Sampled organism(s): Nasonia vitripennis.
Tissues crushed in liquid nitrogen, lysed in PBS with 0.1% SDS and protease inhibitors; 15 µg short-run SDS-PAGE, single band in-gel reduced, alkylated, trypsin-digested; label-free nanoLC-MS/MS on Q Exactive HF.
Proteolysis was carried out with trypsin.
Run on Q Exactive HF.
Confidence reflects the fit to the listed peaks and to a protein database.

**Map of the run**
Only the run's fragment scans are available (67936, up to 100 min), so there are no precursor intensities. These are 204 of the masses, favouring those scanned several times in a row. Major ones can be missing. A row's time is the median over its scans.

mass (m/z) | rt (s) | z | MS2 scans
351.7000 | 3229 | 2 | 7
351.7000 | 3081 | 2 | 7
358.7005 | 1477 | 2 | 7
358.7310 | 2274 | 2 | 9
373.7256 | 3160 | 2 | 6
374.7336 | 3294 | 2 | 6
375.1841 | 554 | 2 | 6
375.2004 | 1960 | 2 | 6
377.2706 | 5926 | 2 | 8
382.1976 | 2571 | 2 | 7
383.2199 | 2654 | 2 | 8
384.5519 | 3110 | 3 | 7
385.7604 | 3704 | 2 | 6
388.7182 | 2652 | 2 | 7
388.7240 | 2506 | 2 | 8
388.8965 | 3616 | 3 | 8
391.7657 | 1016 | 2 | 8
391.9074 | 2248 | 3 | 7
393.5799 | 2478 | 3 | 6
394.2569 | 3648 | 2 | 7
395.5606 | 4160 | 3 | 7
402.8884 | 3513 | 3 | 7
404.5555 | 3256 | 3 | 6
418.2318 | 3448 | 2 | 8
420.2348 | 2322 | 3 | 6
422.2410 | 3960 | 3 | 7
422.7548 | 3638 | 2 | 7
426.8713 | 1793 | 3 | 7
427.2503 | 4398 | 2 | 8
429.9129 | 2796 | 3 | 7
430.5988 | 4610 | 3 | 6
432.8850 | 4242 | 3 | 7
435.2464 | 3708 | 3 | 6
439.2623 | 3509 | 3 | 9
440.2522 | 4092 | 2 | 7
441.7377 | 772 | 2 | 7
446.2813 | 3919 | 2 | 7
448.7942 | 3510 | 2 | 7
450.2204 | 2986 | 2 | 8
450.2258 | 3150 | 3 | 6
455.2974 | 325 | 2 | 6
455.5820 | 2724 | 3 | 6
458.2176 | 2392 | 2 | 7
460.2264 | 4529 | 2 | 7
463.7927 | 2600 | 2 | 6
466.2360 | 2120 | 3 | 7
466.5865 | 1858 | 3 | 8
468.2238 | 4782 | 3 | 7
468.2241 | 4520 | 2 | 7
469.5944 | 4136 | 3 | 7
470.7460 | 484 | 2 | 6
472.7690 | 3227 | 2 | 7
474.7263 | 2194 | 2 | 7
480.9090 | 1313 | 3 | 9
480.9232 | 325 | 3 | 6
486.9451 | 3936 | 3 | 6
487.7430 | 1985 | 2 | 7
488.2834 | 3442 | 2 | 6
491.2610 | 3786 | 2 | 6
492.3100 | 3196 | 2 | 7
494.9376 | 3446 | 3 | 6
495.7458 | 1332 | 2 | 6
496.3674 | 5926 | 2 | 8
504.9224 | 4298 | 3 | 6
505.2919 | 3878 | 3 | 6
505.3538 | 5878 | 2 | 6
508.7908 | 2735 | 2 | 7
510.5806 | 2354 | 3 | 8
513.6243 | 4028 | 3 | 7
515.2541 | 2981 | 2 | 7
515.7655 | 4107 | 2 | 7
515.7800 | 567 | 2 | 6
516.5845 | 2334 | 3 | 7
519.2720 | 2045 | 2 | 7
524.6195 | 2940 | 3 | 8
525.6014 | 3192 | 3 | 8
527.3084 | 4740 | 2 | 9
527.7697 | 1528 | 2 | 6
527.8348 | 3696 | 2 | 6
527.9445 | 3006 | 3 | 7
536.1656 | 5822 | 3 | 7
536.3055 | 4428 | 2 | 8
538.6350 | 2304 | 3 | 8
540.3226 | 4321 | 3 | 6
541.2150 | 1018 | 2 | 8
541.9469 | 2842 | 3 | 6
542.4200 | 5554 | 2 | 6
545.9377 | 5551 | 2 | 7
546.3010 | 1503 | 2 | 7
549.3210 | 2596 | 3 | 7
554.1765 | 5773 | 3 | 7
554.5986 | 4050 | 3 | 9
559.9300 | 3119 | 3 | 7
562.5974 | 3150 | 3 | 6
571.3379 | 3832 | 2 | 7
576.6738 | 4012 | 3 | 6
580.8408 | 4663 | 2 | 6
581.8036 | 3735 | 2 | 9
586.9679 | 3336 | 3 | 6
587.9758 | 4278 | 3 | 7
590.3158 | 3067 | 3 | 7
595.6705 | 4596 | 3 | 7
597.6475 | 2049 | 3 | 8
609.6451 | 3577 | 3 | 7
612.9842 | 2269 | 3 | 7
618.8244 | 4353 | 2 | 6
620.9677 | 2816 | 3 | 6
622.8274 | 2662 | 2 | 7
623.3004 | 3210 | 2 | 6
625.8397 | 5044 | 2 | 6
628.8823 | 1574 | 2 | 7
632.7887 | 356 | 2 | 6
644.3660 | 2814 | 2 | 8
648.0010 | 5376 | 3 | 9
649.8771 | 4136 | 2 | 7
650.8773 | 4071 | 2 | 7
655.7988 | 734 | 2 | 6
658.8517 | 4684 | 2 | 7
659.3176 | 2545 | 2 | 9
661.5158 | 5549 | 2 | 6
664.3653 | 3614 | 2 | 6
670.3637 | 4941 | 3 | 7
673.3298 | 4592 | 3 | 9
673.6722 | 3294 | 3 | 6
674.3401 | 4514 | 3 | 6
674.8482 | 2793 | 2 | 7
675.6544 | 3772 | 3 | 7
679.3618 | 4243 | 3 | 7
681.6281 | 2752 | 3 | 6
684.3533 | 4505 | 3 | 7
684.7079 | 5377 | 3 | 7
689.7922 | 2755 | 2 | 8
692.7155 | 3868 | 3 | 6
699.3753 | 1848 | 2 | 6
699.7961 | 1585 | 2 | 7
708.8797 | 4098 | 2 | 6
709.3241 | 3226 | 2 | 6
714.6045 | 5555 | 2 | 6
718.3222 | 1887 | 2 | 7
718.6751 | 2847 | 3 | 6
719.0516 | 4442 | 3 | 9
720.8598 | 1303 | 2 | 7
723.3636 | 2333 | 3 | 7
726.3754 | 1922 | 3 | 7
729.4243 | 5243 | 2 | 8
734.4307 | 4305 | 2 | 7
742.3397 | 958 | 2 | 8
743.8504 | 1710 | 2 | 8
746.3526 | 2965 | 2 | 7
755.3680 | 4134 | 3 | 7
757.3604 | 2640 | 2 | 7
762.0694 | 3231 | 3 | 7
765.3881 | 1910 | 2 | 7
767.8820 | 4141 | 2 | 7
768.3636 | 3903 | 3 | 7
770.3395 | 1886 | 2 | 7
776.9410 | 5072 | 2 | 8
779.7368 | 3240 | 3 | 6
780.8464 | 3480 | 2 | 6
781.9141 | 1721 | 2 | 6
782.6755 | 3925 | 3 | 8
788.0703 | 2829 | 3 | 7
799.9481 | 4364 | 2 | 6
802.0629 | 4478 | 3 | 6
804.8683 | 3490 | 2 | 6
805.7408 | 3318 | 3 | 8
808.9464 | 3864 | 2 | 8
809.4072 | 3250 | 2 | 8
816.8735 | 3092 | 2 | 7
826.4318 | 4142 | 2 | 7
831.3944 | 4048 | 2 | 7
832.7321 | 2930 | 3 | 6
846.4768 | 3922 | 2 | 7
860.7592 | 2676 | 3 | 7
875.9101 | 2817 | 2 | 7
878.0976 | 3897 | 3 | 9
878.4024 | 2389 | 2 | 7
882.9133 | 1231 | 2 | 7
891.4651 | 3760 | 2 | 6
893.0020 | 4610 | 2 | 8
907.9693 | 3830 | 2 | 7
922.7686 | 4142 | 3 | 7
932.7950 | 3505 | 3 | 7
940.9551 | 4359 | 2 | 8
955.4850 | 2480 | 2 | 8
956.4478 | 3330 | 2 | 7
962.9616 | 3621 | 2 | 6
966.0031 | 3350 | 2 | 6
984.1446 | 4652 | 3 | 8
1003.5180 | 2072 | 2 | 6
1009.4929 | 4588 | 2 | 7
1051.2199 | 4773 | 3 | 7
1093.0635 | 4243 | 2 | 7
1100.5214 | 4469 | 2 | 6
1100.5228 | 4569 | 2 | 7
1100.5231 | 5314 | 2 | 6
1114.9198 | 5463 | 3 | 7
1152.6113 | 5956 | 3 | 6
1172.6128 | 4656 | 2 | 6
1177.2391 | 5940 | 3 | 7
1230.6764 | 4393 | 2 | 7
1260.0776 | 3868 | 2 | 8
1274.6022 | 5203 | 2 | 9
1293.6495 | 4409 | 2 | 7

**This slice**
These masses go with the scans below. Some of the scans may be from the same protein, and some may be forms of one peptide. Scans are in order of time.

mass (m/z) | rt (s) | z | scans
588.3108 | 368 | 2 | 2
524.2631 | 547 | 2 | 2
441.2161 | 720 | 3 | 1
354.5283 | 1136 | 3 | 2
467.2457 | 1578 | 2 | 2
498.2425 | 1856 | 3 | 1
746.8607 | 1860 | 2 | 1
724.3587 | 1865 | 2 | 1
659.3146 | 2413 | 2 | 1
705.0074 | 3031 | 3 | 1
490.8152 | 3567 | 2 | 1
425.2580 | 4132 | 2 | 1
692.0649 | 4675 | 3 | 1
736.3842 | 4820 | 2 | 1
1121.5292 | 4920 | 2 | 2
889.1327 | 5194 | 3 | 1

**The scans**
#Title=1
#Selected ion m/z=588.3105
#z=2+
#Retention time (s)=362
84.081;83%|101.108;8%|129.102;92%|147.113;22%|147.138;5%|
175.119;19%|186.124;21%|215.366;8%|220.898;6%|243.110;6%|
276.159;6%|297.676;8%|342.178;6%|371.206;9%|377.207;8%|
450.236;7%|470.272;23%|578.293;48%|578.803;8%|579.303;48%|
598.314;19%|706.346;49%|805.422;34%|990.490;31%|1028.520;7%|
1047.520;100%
Match: KGGGAVQGASSTR [almost certain]
Fragment ions:
| m/z | ion |
|---|---|
| 84.081 | K-NH3 immonium |
| 101.108 | a1 |
| 175.119 | y1 |
| 186.124 | b2 |
| 243.110 | internal GGGA |
| 371.206 | b5 |
| 450.236 | y4 |
| 470.272 | b6 |
| 578.293 | y6 |
| 579.303 | precursor-H2O^2+ |
| 706.346 | y7 |
| 805.422 | y8 |
| 990.490 | y11 |
| 1047.520 | y12 |

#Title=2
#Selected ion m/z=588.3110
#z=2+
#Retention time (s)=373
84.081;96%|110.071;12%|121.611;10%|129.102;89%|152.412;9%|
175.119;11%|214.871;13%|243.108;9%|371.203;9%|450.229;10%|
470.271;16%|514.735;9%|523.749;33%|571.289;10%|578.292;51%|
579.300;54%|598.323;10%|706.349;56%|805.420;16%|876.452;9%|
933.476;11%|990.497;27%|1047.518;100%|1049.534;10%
The same precursor as scan 1 and at about the same time. The peaks in common include that scan's b6, y1, y4, y6, y7, y8, y11 and y12.
Match: KGGGAVQGASSTR [almost certain]
Fragment ions:
| m/z | ion |
|---|---|
| 84.081 | K-NH3 immonium |
| 175.119 | y1 |
| 243.108 | internal GGGA |
| 371.203 | b5 |
| 450.229 | y4 |
| 470.271 | b6 |
| 578.292 | y6 |
| 579.300 | precursor-H2O^2+ |
| 598.323 | b7 |
| 706.349 | y7 |
| 805.420 | y8 |
| 876.452 | y9 |
| 933.476 | y10 |
| 990.497 | y11 |
| 1047.518 | y12 |

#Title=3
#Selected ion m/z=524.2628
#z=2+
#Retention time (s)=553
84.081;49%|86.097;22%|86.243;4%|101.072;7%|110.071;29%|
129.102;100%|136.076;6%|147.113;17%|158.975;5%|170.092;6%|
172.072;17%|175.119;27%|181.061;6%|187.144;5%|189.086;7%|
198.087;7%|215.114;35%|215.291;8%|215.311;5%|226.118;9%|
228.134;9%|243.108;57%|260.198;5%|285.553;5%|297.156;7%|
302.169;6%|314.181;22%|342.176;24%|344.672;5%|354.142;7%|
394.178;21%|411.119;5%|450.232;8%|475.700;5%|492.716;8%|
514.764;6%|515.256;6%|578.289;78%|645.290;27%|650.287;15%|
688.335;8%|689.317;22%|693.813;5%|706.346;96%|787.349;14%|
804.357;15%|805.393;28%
Compared with scan 1, the neutral mass is about 128.10 Da lighter. Recurring here: scan 1's y1, y4, y6 and y7. Moved by the same mass: that scan's b5 to 243.108 (b4 here), b6 to 342.176 (b5 here).
Match: GGGAVQGASSTR [almost certain]
Fragment ions:
| m/z | ion |
|---|---|
| 101.072 | Q immonium |
| 172.072 | b3 |
| 175.119 | y1 |
| 215.114 | a4 |
| 228.134 | internal GAV |
| 243.108 | b4 |
| 314.181 | a5 |
| 342.176 | b5 |
| 344.672 | y7-H2O^2+ |
| 450.232 | y4 |
| 515.256 | precursor-H2O^2+ |
| 578.289 | y6 |
| 688.335 | y7-H2O |
| 689.317 | y7-NH3 |
| 706.346 | y7 |

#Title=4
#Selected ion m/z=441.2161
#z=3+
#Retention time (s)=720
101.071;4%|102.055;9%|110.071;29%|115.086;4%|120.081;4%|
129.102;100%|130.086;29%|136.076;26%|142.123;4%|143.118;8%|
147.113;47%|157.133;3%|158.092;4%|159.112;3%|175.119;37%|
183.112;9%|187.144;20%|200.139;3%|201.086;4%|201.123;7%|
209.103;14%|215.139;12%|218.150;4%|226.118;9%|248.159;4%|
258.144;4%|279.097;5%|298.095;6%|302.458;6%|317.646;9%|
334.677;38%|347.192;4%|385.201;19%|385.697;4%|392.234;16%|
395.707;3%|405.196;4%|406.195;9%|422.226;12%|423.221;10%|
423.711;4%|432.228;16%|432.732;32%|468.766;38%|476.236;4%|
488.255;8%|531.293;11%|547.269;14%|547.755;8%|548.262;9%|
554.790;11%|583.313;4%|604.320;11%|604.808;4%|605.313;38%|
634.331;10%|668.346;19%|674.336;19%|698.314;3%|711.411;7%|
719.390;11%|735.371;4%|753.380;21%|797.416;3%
Match: LNHC(cam)HLAEAEK [almost certain]
Fragment ions:
| m/z | ion |
|---|---|
| 102.055 | E immonium |
| 110.071 | H immonium |
| 129.102 | y1-H2O |
| 130.086 | y1-NH3 |
| 147.113 | y1 |
| 200.139 | a2 |
| 258.144 | y2-H2O |
| 347.192 | y3 |
| 476.236 | y4 |
| 547.269 | y5 |
| 547.755 | y9^2+ |
| 797.416 | y7 |

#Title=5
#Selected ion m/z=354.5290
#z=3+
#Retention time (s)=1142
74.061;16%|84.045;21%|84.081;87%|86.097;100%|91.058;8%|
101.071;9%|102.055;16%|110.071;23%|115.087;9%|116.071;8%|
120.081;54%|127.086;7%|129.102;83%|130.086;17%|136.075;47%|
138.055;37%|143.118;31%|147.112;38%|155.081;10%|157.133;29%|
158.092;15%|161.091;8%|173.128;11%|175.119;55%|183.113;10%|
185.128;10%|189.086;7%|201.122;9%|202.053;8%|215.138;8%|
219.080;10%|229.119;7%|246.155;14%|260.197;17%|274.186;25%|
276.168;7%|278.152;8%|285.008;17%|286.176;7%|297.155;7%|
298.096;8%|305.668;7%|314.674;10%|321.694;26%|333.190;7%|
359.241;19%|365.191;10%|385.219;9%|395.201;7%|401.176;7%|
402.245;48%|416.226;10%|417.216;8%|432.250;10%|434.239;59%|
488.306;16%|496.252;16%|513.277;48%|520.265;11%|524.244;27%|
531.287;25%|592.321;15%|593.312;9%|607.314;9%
Match: KFTGPEQVR [almost certain]
Fragment ions:
| m/z | ion |
|---|---|
| 74.061 | T immonium |
| 84.045 | E-H2O immonium |
| 84.081 | K-NH3 immonium |
| 101.071 | Q immonium |
| 102.055 | E immonium |
| 120.081 | F immonium |
| 158.092 | y1-NH3 |
| 175.119 | y1 |
| 274.186 | y2 |
| 276.168 | b2 |
| 305.668 | y5-H2O^2+ |
| 314.674 | y5^2+ |
| 385.219 | y3-NH3 |
| 402.245 | y3 |
| 416.226 | b4-H2O |
| 417.216 | b4-NH3 |
| 434.239 | b4 |
| 513.277 | b5-H2O |
| 531.287 | b5 |

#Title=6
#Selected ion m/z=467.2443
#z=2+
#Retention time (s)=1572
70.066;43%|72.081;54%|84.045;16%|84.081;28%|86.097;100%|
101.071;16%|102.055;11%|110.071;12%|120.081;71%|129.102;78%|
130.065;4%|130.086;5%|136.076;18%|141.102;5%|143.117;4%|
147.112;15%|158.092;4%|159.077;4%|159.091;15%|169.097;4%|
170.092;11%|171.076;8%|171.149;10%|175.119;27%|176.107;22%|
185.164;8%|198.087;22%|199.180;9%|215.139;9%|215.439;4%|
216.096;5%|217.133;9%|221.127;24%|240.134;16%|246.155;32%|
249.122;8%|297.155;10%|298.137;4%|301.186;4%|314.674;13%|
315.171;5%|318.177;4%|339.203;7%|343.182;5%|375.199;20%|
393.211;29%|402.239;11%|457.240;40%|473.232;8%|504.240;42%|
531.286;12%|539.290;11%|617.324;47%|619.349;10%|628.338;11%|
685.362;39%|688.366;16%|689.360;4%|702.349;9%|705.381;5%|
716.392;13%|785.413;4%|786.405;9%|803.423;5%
Against scan 5, this peptide measures about 128.09 Da lighter. The peaks in common include scan 5's y1, y3 and y5^2+.
Match: FTGPEQVR [almost certain]
Fragment ions:
| m/z | ion |
|---|---|
| 70.066 | P immonium |
| 72.081 | V immonium |
| 84.045 | E-H2O immonium |
| 101.071 | Q immonium |
| 102.055 | E immonium |
| 120.081 | F immonium |
| 158.092 | y1-NH3 |
| 175.119 | y1 |
| 221.127 | a2 |
| 249.122 | b2 |
| 314.674 | y5^2+ |
| 343.182 | y6^2+ |
| 402.239 | y3 |
| 531.286 | y4 |
| 628.338 | y5 |
| 685.362 | y6 |
| 786.405 | y7 |

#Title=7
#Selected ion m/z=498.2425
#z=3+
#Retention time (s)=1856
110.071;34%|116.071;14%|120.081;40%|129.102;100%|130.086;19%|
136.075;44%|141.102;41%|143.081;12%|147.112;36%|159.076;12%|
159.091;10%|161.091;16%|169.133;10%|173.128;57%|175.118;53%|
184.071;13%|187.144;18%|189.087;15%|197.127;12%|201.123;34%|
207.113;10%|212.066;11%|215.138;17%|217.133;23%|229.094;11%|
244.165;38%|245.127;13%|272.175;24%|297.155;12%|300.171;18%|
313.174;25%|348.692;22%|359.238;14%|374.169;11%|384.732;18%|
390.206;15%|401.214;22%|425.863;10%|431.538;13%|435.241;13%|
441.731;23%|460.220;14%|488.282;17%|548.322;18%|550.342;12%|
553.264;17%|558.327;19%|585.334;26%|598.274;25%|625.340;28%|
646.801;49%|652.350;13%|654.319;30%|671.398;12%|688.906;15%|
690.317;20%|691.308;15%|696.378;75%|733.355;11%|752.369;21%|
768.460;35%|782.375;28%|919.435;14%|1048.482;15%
Match: ISPFEHQTYSQR [almost certain]
Fragment ions:
| m/z | ion |
|---|---|
| 110.071 | H immonium |
| 120.081 | F immonium |
| 136.075 | Y immonium |
| 173.128 | a2 |
| 175.118 | y1 |
| 201.123 | b2 |
| 374.169 | internal PFE |
| 390.206 | y3 |
| 431.538 | y10^3+ |
| 460.220 | y7^2+ |
| 553.264 | y4 |
| 598.274 | y9^2+ |
| 646.801 | y10^2+ |
| 654.319 | y5 |
| 690.317 | y11^2+ |
| 782.375 | y6 |
| 919.435 | y7 |
| 1048.482 | y8 |

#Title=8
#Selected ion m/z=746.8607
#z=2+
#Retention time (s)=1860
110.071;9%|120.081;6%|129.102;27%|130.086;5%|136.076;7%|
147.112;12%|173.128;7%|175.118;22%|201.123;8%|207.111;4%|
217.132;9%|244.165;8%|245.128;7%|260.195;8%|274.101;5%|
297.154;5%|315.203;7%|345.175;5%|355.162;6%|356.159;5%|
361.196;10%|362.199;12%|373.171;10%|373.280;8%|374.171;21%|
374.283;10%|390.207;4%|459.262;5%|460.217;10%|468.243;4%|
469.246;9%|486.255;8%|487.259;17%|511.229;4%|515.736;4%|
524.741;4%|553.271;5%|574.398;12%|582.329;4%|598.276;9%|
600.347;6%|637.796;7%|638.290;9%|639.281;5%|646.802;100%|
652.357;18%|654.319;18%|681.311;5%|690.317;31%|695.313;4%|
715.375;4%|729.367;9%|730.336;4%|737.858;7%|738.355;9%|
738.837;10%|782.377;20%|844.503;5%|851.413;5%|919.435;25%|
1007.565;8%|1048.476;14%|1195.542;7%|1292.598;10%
Same neutral mass as scan 7, at another charge and at about the same time. The peaks in common include scan 7's y5, y6, y7, y7^2+, y8, y9^2+, y10^2+ and y11^2+.
Match: ISPFEHQTYSQR [almost certain]
Fragment ions:
| m/z | ion |
|---|---|
| 110.071 | H immonium |
| 120.081 | F immonium |
| 136.076 | Y immonium |
| 173.128 | a2 |
| 175.118 | y1 |
| 201.123 | b2 |
| 217.132 | internal PF-CO |
| 245.128 | internal PF |
| 356.159 | internal PFE-H2O |
| 374.171 | internal PFE |
| 390.207 | y3 |
| 460.217 | y7^2+ |
| 511.229 | internal PFEH |
| 515.736 | y8-H2O^2+ |
| 524.741 | y8^2+ |
| 553.271 | y4 |
| 598.276 | y9^2+ |
| 637.796 | y10-H2O^2+ |
| 638.290 | y10-NH3^2+ |
| 639.281 | internal PFEHQ |
| 646.802 | y10^2+ |
| 654.319 | y5 |
| 681.311 | y11-H2O^2+ |
| 690.317 | y11^2+ |
| 737.858 | precursor-H2O^2+ |
| 738.355 | precursor-H2O^2+ M+1 |
| 782.377 | y6 |
| 919.435 | y7 |
| 1048.476 | y8 |
| 1195.542 | y9 |
| 1292.598 | y10 |

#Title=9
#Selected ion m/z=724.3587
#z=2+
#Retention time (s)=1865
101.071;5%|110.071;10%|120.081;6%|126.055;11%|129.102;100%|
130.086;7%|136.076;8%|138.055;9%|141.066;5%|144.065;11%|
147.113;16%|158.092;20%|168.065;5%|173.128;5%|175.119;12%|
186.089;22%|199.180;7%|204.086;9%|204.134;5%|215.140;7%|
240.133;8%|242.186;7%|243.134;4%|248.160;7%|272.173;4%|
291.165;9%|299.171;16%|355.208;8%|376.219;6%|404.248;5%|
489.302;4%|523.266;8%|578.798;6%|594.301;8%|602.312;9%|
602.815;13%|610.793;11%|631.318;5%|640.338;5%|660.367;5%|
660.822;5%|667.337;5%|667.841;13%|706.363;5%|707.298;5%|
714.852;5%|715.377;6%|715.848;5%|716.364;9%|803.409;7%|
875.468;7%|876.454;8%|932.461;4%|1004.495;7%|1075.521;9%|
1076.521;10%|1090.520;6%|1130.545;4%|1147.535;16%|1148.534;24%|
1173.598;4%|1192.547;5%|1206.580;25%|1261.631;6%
Match: NALGGTEYGIDHAK selected as M+2 [almost certain]
Fragment ions:
| m/z | ion |
|---|---|
| 110.071 | H immonium |
| 129.102 | y1-H2O |
| 130.086 | y1-NH3 |
| 136.076 | Y immonium |
| 147.113 | y1 |
| 158.092 | a2 |
| 186.089 | b2 |
| 299.171 | b3 |
| 355.208 | y3 |
| 640.338 | y6 |
| 714.852 | precursor-NH3^2+ |
| 803.409 | y7 |
| 932.461 | y8 |
| 1090.520 | y10 |
| 1147.535 | y11 |
| 1148.534 | y11 M+1 |

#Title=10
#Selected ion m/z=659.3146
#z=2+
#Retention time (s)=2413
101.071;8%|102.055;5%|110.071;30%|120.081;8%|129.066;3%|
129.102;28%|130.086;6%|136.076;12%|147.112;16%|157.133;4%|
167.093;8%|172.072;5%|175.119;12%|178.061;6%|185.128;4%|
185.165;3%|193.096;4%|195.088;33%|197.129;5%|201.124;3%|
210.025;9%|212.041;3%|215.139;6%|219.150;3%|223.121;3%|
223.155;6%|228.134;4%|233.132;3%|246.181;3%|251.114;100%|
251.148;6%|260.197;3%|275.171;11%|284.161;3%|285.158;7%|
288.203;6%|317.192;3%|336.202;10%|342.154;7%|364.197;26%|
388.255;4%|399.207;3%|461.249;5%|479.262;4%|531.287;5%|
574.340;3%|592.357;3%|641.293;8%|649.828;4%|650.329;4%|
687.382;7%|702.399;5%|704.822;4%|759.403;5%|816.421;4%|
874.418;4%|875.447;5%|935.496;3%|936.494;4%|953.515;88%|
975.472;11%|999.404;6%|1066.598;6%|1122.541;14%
Match: GHFTDLDNEIR selected as M+1 [almost certain]
Fragment ions:
| m/z | ion |
|---|---|
| 102.055 | E immonium |
| 110.071 | H immonium |
| 120.081 | F immonium |
| 167.093 | a2 |
| 175.119 | y1 |
| 195.088 | b2 |
| 288.203 | y2 |
| 342.154 | b3 |
| 531.287 | y4 |
| 759.403 | y6 |
| 874.418 | y7 |
| 975.472 | y8 |
| 1122.541 | y9 |

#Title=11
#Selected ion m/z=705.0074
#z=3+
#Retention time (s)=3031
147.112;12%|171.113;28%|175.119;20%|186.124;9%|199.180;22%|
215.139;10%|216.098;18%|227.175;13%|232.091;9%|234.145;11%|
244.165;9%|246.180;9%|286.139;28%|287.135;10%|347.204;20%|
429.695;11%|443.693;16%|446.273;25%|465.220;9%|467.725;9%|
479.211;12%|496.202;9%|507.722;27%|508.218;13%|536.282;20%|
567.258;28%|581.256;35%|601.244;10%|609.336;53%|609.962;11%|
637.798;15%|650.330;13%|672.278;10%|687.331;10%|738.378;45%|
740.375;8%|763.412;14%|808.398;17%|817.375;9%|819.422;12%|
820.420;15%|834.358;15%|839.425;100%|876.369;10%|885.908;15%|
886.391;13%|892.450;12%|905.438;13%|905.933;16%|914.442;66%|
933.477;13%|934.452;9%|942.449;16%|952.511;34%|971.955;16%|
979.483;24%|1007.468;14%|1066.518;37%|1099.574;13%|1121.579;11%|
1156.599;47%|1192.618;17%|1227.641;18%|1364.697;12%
Match: VADPDHNHAGFLTEYVATR [almost certain]
Fragment ions:
| m/z | ion |
|---|---|
| 171.113 | b2 |
| 175.119 | y1 |
| 215.139 | internal LT |
| 286.139 | b3 |
| 347.204 | y3 |
| 443.693 | b8^2+ |
| 446.273 | y4 |
| 479.211 | b9^2+ |
| 507.722 | b10^2+ |
| 581.256 | b11^2+ |
| 601.244 | internal PDHNH |
| 609.336 | y5 |
| 609.962 | y16^3+ |
| 637.798 | b12^2+ |
| 738.378 | y6 |
| 808.398 | y14^2+ |
| 839.425 | y7 |
| 905.438 | y16-H2O^2+ |
| 905.933 | y16-NH3^2+ |
| 914.442 | y16^2+ |
| 952.511 | y8 |
| 971.955 | y17^2+ |
| 1007.468 | y18^2+ |
| 1099.574 | y9 |
| 1156.599 | y10 |
| 1227.641 | y11 |
| 1364.697 | y12 |

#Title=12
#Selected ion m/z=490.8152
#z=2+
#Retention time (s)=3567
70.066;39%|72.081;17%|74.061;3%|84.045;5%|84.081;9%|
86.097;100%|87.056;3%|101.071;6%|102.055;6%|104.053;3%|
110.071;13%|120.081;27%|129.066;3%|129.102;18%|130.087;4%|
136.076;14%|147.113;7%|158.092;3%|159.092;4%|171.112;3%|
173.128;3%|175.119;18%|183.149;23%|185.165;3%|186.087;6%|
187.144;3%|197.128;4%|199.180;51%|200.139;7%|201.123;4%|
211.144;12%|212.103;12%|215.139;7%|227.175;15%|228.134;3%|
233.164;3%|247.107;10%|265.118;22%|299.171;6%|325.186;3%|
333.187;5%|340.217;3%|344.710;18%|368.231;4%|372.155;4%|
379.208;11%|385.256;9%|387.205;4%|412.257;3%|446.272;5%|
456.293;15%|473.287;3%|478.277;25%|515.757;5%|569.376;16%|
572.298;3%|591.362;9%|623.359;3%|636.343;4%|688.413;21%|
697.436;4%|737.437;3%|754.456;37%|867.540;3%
Match: LLGQLAPLR [almost certain]
Fragment ions:
| m/z | ion |
|---|---|
| 70.066 | P immonium |
| 84.045 | Q-NH3 immonium |
| 86.097 | L/I immonium |
| 101.071 | Q immonium |
| 158.092 | y1-NH3 |
| 171.112 | internal LG |
| 175.119 | y1 |
| 183.149 | internal PL-CO |
| 186.087 | internal GQ |
| 199.180 | a2 |
| 211.144 | internal PL |
| 227.175 | b2 |
| 299.171 | internal LGQ |
| 368.231 | y3-NH3 |
| 385.256 | y3 |
| 412.257 | b4 |
| 456.293 | y4 |
| 569.376 | y5 |
| 697.436 | y6 |
| 754.456 | y7 |
| 867.540 | y8 |
Likely interfering peptide: EYPIVGFR (2+, m/z 490.76): y3 379.208, y4 478.277, y5 591.362, y6 688.413

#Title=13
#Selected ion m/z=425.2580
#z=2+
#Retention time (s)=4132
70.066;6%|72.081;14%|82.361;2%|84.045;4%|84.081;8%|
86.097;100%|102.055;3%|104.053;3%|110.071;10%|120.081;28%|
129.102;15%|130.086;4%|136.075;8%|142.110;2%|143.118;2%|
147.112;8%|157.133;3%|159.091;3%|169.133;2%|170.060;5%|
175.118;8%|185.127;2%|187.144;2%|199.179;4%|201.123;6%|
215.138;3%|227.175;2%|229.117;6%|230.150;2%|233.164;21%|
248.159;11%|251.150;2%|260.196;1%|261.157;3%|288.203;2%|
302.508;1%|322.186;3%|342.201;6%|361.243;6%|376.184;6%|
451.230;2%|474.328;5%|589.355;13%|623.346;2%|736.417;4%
Match: LFDILTK [about even]; or LFDLLTK [about even]
I/L variants: identical fragment masses.
Fragment ions under the best match:
| m/z | ion |
|---|---|
| 84.081 | K-NH3 immonium |
| 86.097 | L/I immonium |
| 120.081 | F immonium |
| 129.102 | y1-H2O |
| 130.086 | y1-NH3 |
| 147.112 | y1 |
| 187.144 | internal LT-CO |
| 199.179 | internal IL-CO |
| 201.123 | internal DI-CO |
| 215.138 | internal LT |
| 227.175 | internal IL |
| 229.117 | internal DI |
| 230.150 | y2-H2O |
| 233.164 | a2 |
| 248.159 | y2 |
| 261.157 | b2 |
| 342.201 | internal DIL |
| 361.243 | y3 |
| 376.184 | b3 |
| 474.328 | y4 |
| 589.355 | y5 |
| 736.417 | y6 |

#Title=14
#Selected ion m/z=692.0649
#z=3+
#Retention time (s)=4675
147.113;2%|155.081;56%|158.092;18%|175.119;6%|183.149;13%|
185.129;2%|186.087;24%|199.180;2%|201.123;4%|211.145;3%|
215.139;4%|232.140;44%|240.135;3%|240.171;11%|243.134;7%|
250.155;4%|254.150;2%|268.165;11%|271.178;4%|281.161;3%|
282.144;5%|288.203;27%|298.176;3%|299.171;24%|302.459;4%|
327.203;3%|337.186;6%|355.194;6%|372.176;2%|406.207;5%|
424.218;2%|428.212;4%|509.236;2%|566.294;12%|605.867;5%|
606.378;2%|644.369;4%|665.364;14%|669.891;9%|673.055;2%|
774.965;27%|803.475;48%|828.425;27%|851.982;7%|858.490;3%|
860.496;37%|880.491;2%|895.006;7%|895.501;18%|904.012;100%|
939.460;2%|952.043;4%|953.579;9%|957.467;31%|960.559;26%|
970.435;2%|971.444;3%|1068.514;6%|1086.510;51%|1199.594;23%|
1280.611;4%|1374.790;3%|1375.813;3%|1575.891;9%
Match: GPISNGPIQTRPLVALLDGR [almost certain]
Fragment ions:
| m/z | ion |
|---|---|
| 155.081 | b2 |
| 158.092 | y1-NH3 |
| 175.119 | y1 |
| 183.149 | internal PI-CO |
| 185.129 | internal AL |
| 201.123 | internal IS |
| 211.145 | internal PI |
| 232.140 | y2 |
| 240.171 | a3 |
| 250.155 | b3-H2O |
| 268.165 | b3 |
| 298.176 | internal PIS |
| 327.203 | a4 |
| 337.186 | b4-H2O |
| 355.194 | b4 |
| 509.236 | b6-NH3 |
| 605.867 | y11^2+ |
| 644.369 | y6 |
| 669.891 | y12^2+ |
| 673.055 | y19^3+ |
| 774.965 | y14^2+ |
| 803.475 | y15^2+ |
| 851.982 | y16-NH3^2+ |
| 860.496 | y16^2+ |
| 895.006 | y17-H2O^2+ |
| 895.501 | y17-NH3^2+ |
| 904.012 | y17^2+ |
| 952.043 | y18-NH3^2+ |
| 953.579 | y9 |
| 960.559 | y18^2+ |
Likely interfering peptide: NALEEYVYDLR (2+, m/z 692.84): b2 186.087, y2 288.203, b3 299.171, b4 428.212, y4 566.294, y5 665.364, y6 828.425, y7 957.467, y8 1086.510, y9 1199.594

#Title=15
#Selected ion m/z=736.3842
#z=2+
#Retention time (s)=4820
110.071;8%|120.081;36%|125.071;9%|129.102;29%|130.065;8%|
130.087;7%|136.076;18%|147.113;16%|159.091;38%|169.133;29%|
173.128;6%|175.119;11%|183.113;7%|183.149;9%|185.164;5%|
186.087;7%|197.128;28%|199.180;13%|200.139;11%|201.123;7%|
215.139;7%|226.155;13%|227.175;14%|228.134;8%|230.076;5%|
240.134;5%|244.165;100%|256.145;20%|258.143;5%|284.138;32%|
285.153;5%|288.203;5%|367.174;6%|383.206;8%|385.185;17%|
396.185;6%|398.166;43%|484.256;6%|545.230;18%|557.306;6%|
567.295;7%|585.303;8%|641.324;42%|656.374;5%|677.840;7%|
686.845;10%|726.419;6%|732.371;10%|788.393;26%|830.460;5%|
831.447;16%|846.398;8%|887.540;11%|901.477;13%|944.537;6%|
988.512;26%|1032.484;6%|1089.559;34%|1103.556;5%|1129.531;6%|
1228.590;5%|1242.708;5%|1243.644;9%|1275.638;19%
Match: VPWTSLFPNADPK [almost certain]
Fragment ions:
| m/z | ion |
|---|---|
| 120.081 | F immonium |
| 129.102 | y1-H2O |
| 130.087 | y1-NH3 |
| 147.113 | y1 |
| 159.091 | W immonium |
| 169.133 | a2 |
| 173.128 | internal SL-CO |
| 183.113 | internal SL-H2O |
| 186.087 | internal NA |
| 197.128 | b2 |
| 201.123 | internal SL |
| 226.155 | y2-H2O |
| 244.165 | y2 |
| 256.145 | internal PW-CO |
| 284.138 | internal PW |
| 367.174 | internal PWT-H2O |
| 383.206 | b3 |
| 385.185 | internal PWT |
| 398.166 | internal PNAD |
| 484.256 | b4 |
| 585.303 | internal PWTSL |
| 641.324 | y6 |
| 677.840 | y12-H2O^2+ |
| 686.845 | y12^2+ |
| 732.371 | internal PWTSLF |
| 788.393 | y7 |
| 831.447 | b7 |
| 901.477 | y8 |
| 988.512 | y9 |
| 1089.559 | y10 |
| 1228.590 | b11 |
| 1275.638 | y11 |

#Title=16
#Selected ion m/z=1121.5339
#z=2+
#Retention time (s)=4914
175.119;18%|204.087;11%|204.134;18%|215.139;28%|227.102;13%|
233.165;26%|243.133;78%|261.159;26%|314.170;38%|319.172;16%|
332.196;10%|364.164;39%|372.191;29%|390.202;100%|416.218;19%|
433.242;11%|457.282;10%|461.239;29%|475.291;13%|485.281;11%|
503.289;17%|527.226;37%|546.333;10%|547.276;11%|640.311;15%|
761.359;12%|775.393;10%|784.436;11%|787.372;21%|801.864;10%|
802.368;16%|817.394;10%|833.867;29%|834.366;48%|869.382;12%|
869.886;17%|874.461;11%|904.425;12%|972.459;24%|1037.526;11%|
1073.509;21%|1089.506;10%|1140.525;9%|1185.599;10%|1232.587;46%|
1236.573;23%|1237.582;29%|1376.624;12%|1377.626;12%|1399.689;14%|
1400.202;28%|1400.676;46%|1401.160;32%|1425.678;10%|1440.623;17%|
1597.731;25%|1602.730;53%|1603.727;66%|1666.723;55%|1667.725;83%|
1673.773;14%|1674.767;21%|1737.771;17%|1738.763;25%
Match: IDTNSLGDSTEAYVEVLDGSR selected as M+1 [highly likely]
Fragment ions:
| m/z | ion |
|---|---|
| 175.119 | y1 |
| 319.172 | y3 |
| 775.393 | y7 |
| 874.461 | y8 |
| 1037.526 | y9 |
| 1425.678 | y13 |
| 1597.731 | y15 |

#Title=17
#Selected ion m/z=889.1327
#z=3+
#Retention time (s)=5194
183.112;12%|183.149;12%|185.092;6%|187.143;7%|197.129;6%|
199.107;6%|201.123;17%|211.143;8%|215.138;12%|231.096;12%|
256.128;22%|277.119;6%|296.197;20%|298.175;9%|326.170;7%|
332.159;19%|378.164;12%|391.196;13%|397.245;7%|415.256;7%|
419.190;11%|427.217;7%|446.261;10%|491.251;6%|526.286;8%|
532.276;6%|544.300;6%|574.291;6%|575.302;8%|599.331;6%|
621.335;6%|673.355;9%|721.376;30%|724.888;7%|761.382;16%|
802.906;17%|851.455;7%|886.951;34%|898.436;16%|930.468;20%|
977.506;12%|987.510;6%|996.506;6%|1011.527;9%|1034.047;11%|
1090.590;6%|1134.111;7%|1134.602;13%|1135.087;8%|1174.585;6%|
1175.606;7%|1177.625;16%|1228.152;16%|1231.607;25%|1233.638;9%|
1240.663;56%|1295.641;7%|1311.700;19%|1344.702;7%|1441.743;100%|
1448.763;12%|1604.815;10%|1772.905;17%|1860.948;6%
Match: no reliable match

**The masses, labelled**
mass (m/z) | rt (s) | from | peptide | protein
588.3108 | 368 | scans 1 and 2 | KGGGAVQGASSTR | Protein THEM6 (A0A7M7G9A1)
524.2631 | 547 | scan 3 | GGGAVQGASSTR | Protein THEM6 (A0A7M7G9A1)
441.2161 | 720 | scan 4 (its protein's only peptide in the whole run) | LNHC(cam)HLAEAEK | CNH domain-containing protein (A0A7M7QFT9) (rests on one peptide)
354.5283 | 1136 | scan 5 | KFTGPEQVR | C-terminal-binding protein (A0A7M7IU58)
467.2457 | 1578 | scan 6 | FTGPEQVR | C-terminal-binding protein (A0A7M7IU58)
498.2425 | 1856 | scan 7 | ISPFEHQTYSQR | Mitogen-activated protein kinase 1 (A0A7M7Q3I4)
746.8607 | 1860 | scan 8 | ISPFEHQTYSQR | Mitogen-activated protein kinase 1 (A0A7M7Q3I4)
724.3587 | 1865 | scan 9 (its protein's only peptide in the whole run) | NALGGTEYGIDHAK selected as M+2 | PPM-type phosphatase domain-containing protein (A0A7M7LM16) (rests on one peptide)
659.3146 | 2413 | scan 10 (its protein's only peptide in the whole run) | GHFTDLDNEIR selected as M+1 | Transcription elongation factor SPT6 (A0A7M7GBE3) (rests on one peptide)
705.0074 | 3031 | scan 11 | VADPDHNHAGFLTEYVATR | Mitogen-activated protein kinase 1 (A0A7M7Q3I4)
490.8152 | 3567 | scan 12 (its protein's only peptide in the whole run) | LLGQLAPLR | PPM-type phosphatase domain-containing protein (A0A7M7LM16) (rests on one peptide)
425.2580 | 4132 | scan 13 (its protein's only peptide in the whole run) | LFDILTK (I or L uncertain) | Transcription elongation factor SPT6 (A0A7M7GBE3) (rests on one peptide)
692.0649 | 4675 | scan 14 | GPISNGPIQTRPLVALLDGR | C-terminal-binding protein (A0A7M7IU58)
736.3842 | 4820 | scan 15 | VPWTSLFPNADPK | Mitogen-activated protein kinase 1 (A0A7M7Q3I4)
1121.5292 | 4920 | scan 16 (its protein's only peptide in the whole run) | IDTNSLGDSTEAYVEVLDGSR selected as M+1 | Transcription elongation factor SPT6 (A0A7M7GBE3) (rests on one peptide)
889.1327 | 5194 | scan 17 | no label | -

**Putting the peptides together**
- Scans 1, 2 and 3: 2 peptides of Protein THEM6 (100118428, A0A7M7G9A1). These scans cover residues 92-104 of its 204 residues.
- Scans 5, 6 and 14: 3 peptides of C-terminal-binding protein (A0A7M7IU58). These scans cover residues 18-37 and 156-164 of its 473 residues.
- Scans 7, 8, 11 and 15: 3 peptides of Mitogen-activated protein kinase 1 (A0A7M7Q3I4). These scans cover residues 59-70, 176-194 and 276-288 of its 366 residues.
- Scans 9 and 12: 2 peptides of PPM-type phosphatase domain-containing protein (A0A7M7LM16). These scans cover residues 292-300 and 427-440 of its 475 residues.
- Scans 10, 13 and 16: 3 peptides of Transcription elongation factor SPT6 (A0A7M7GBE3). These scans cover residues 274-284, 1035-1055 and 1145-1151 of its 1669 residues.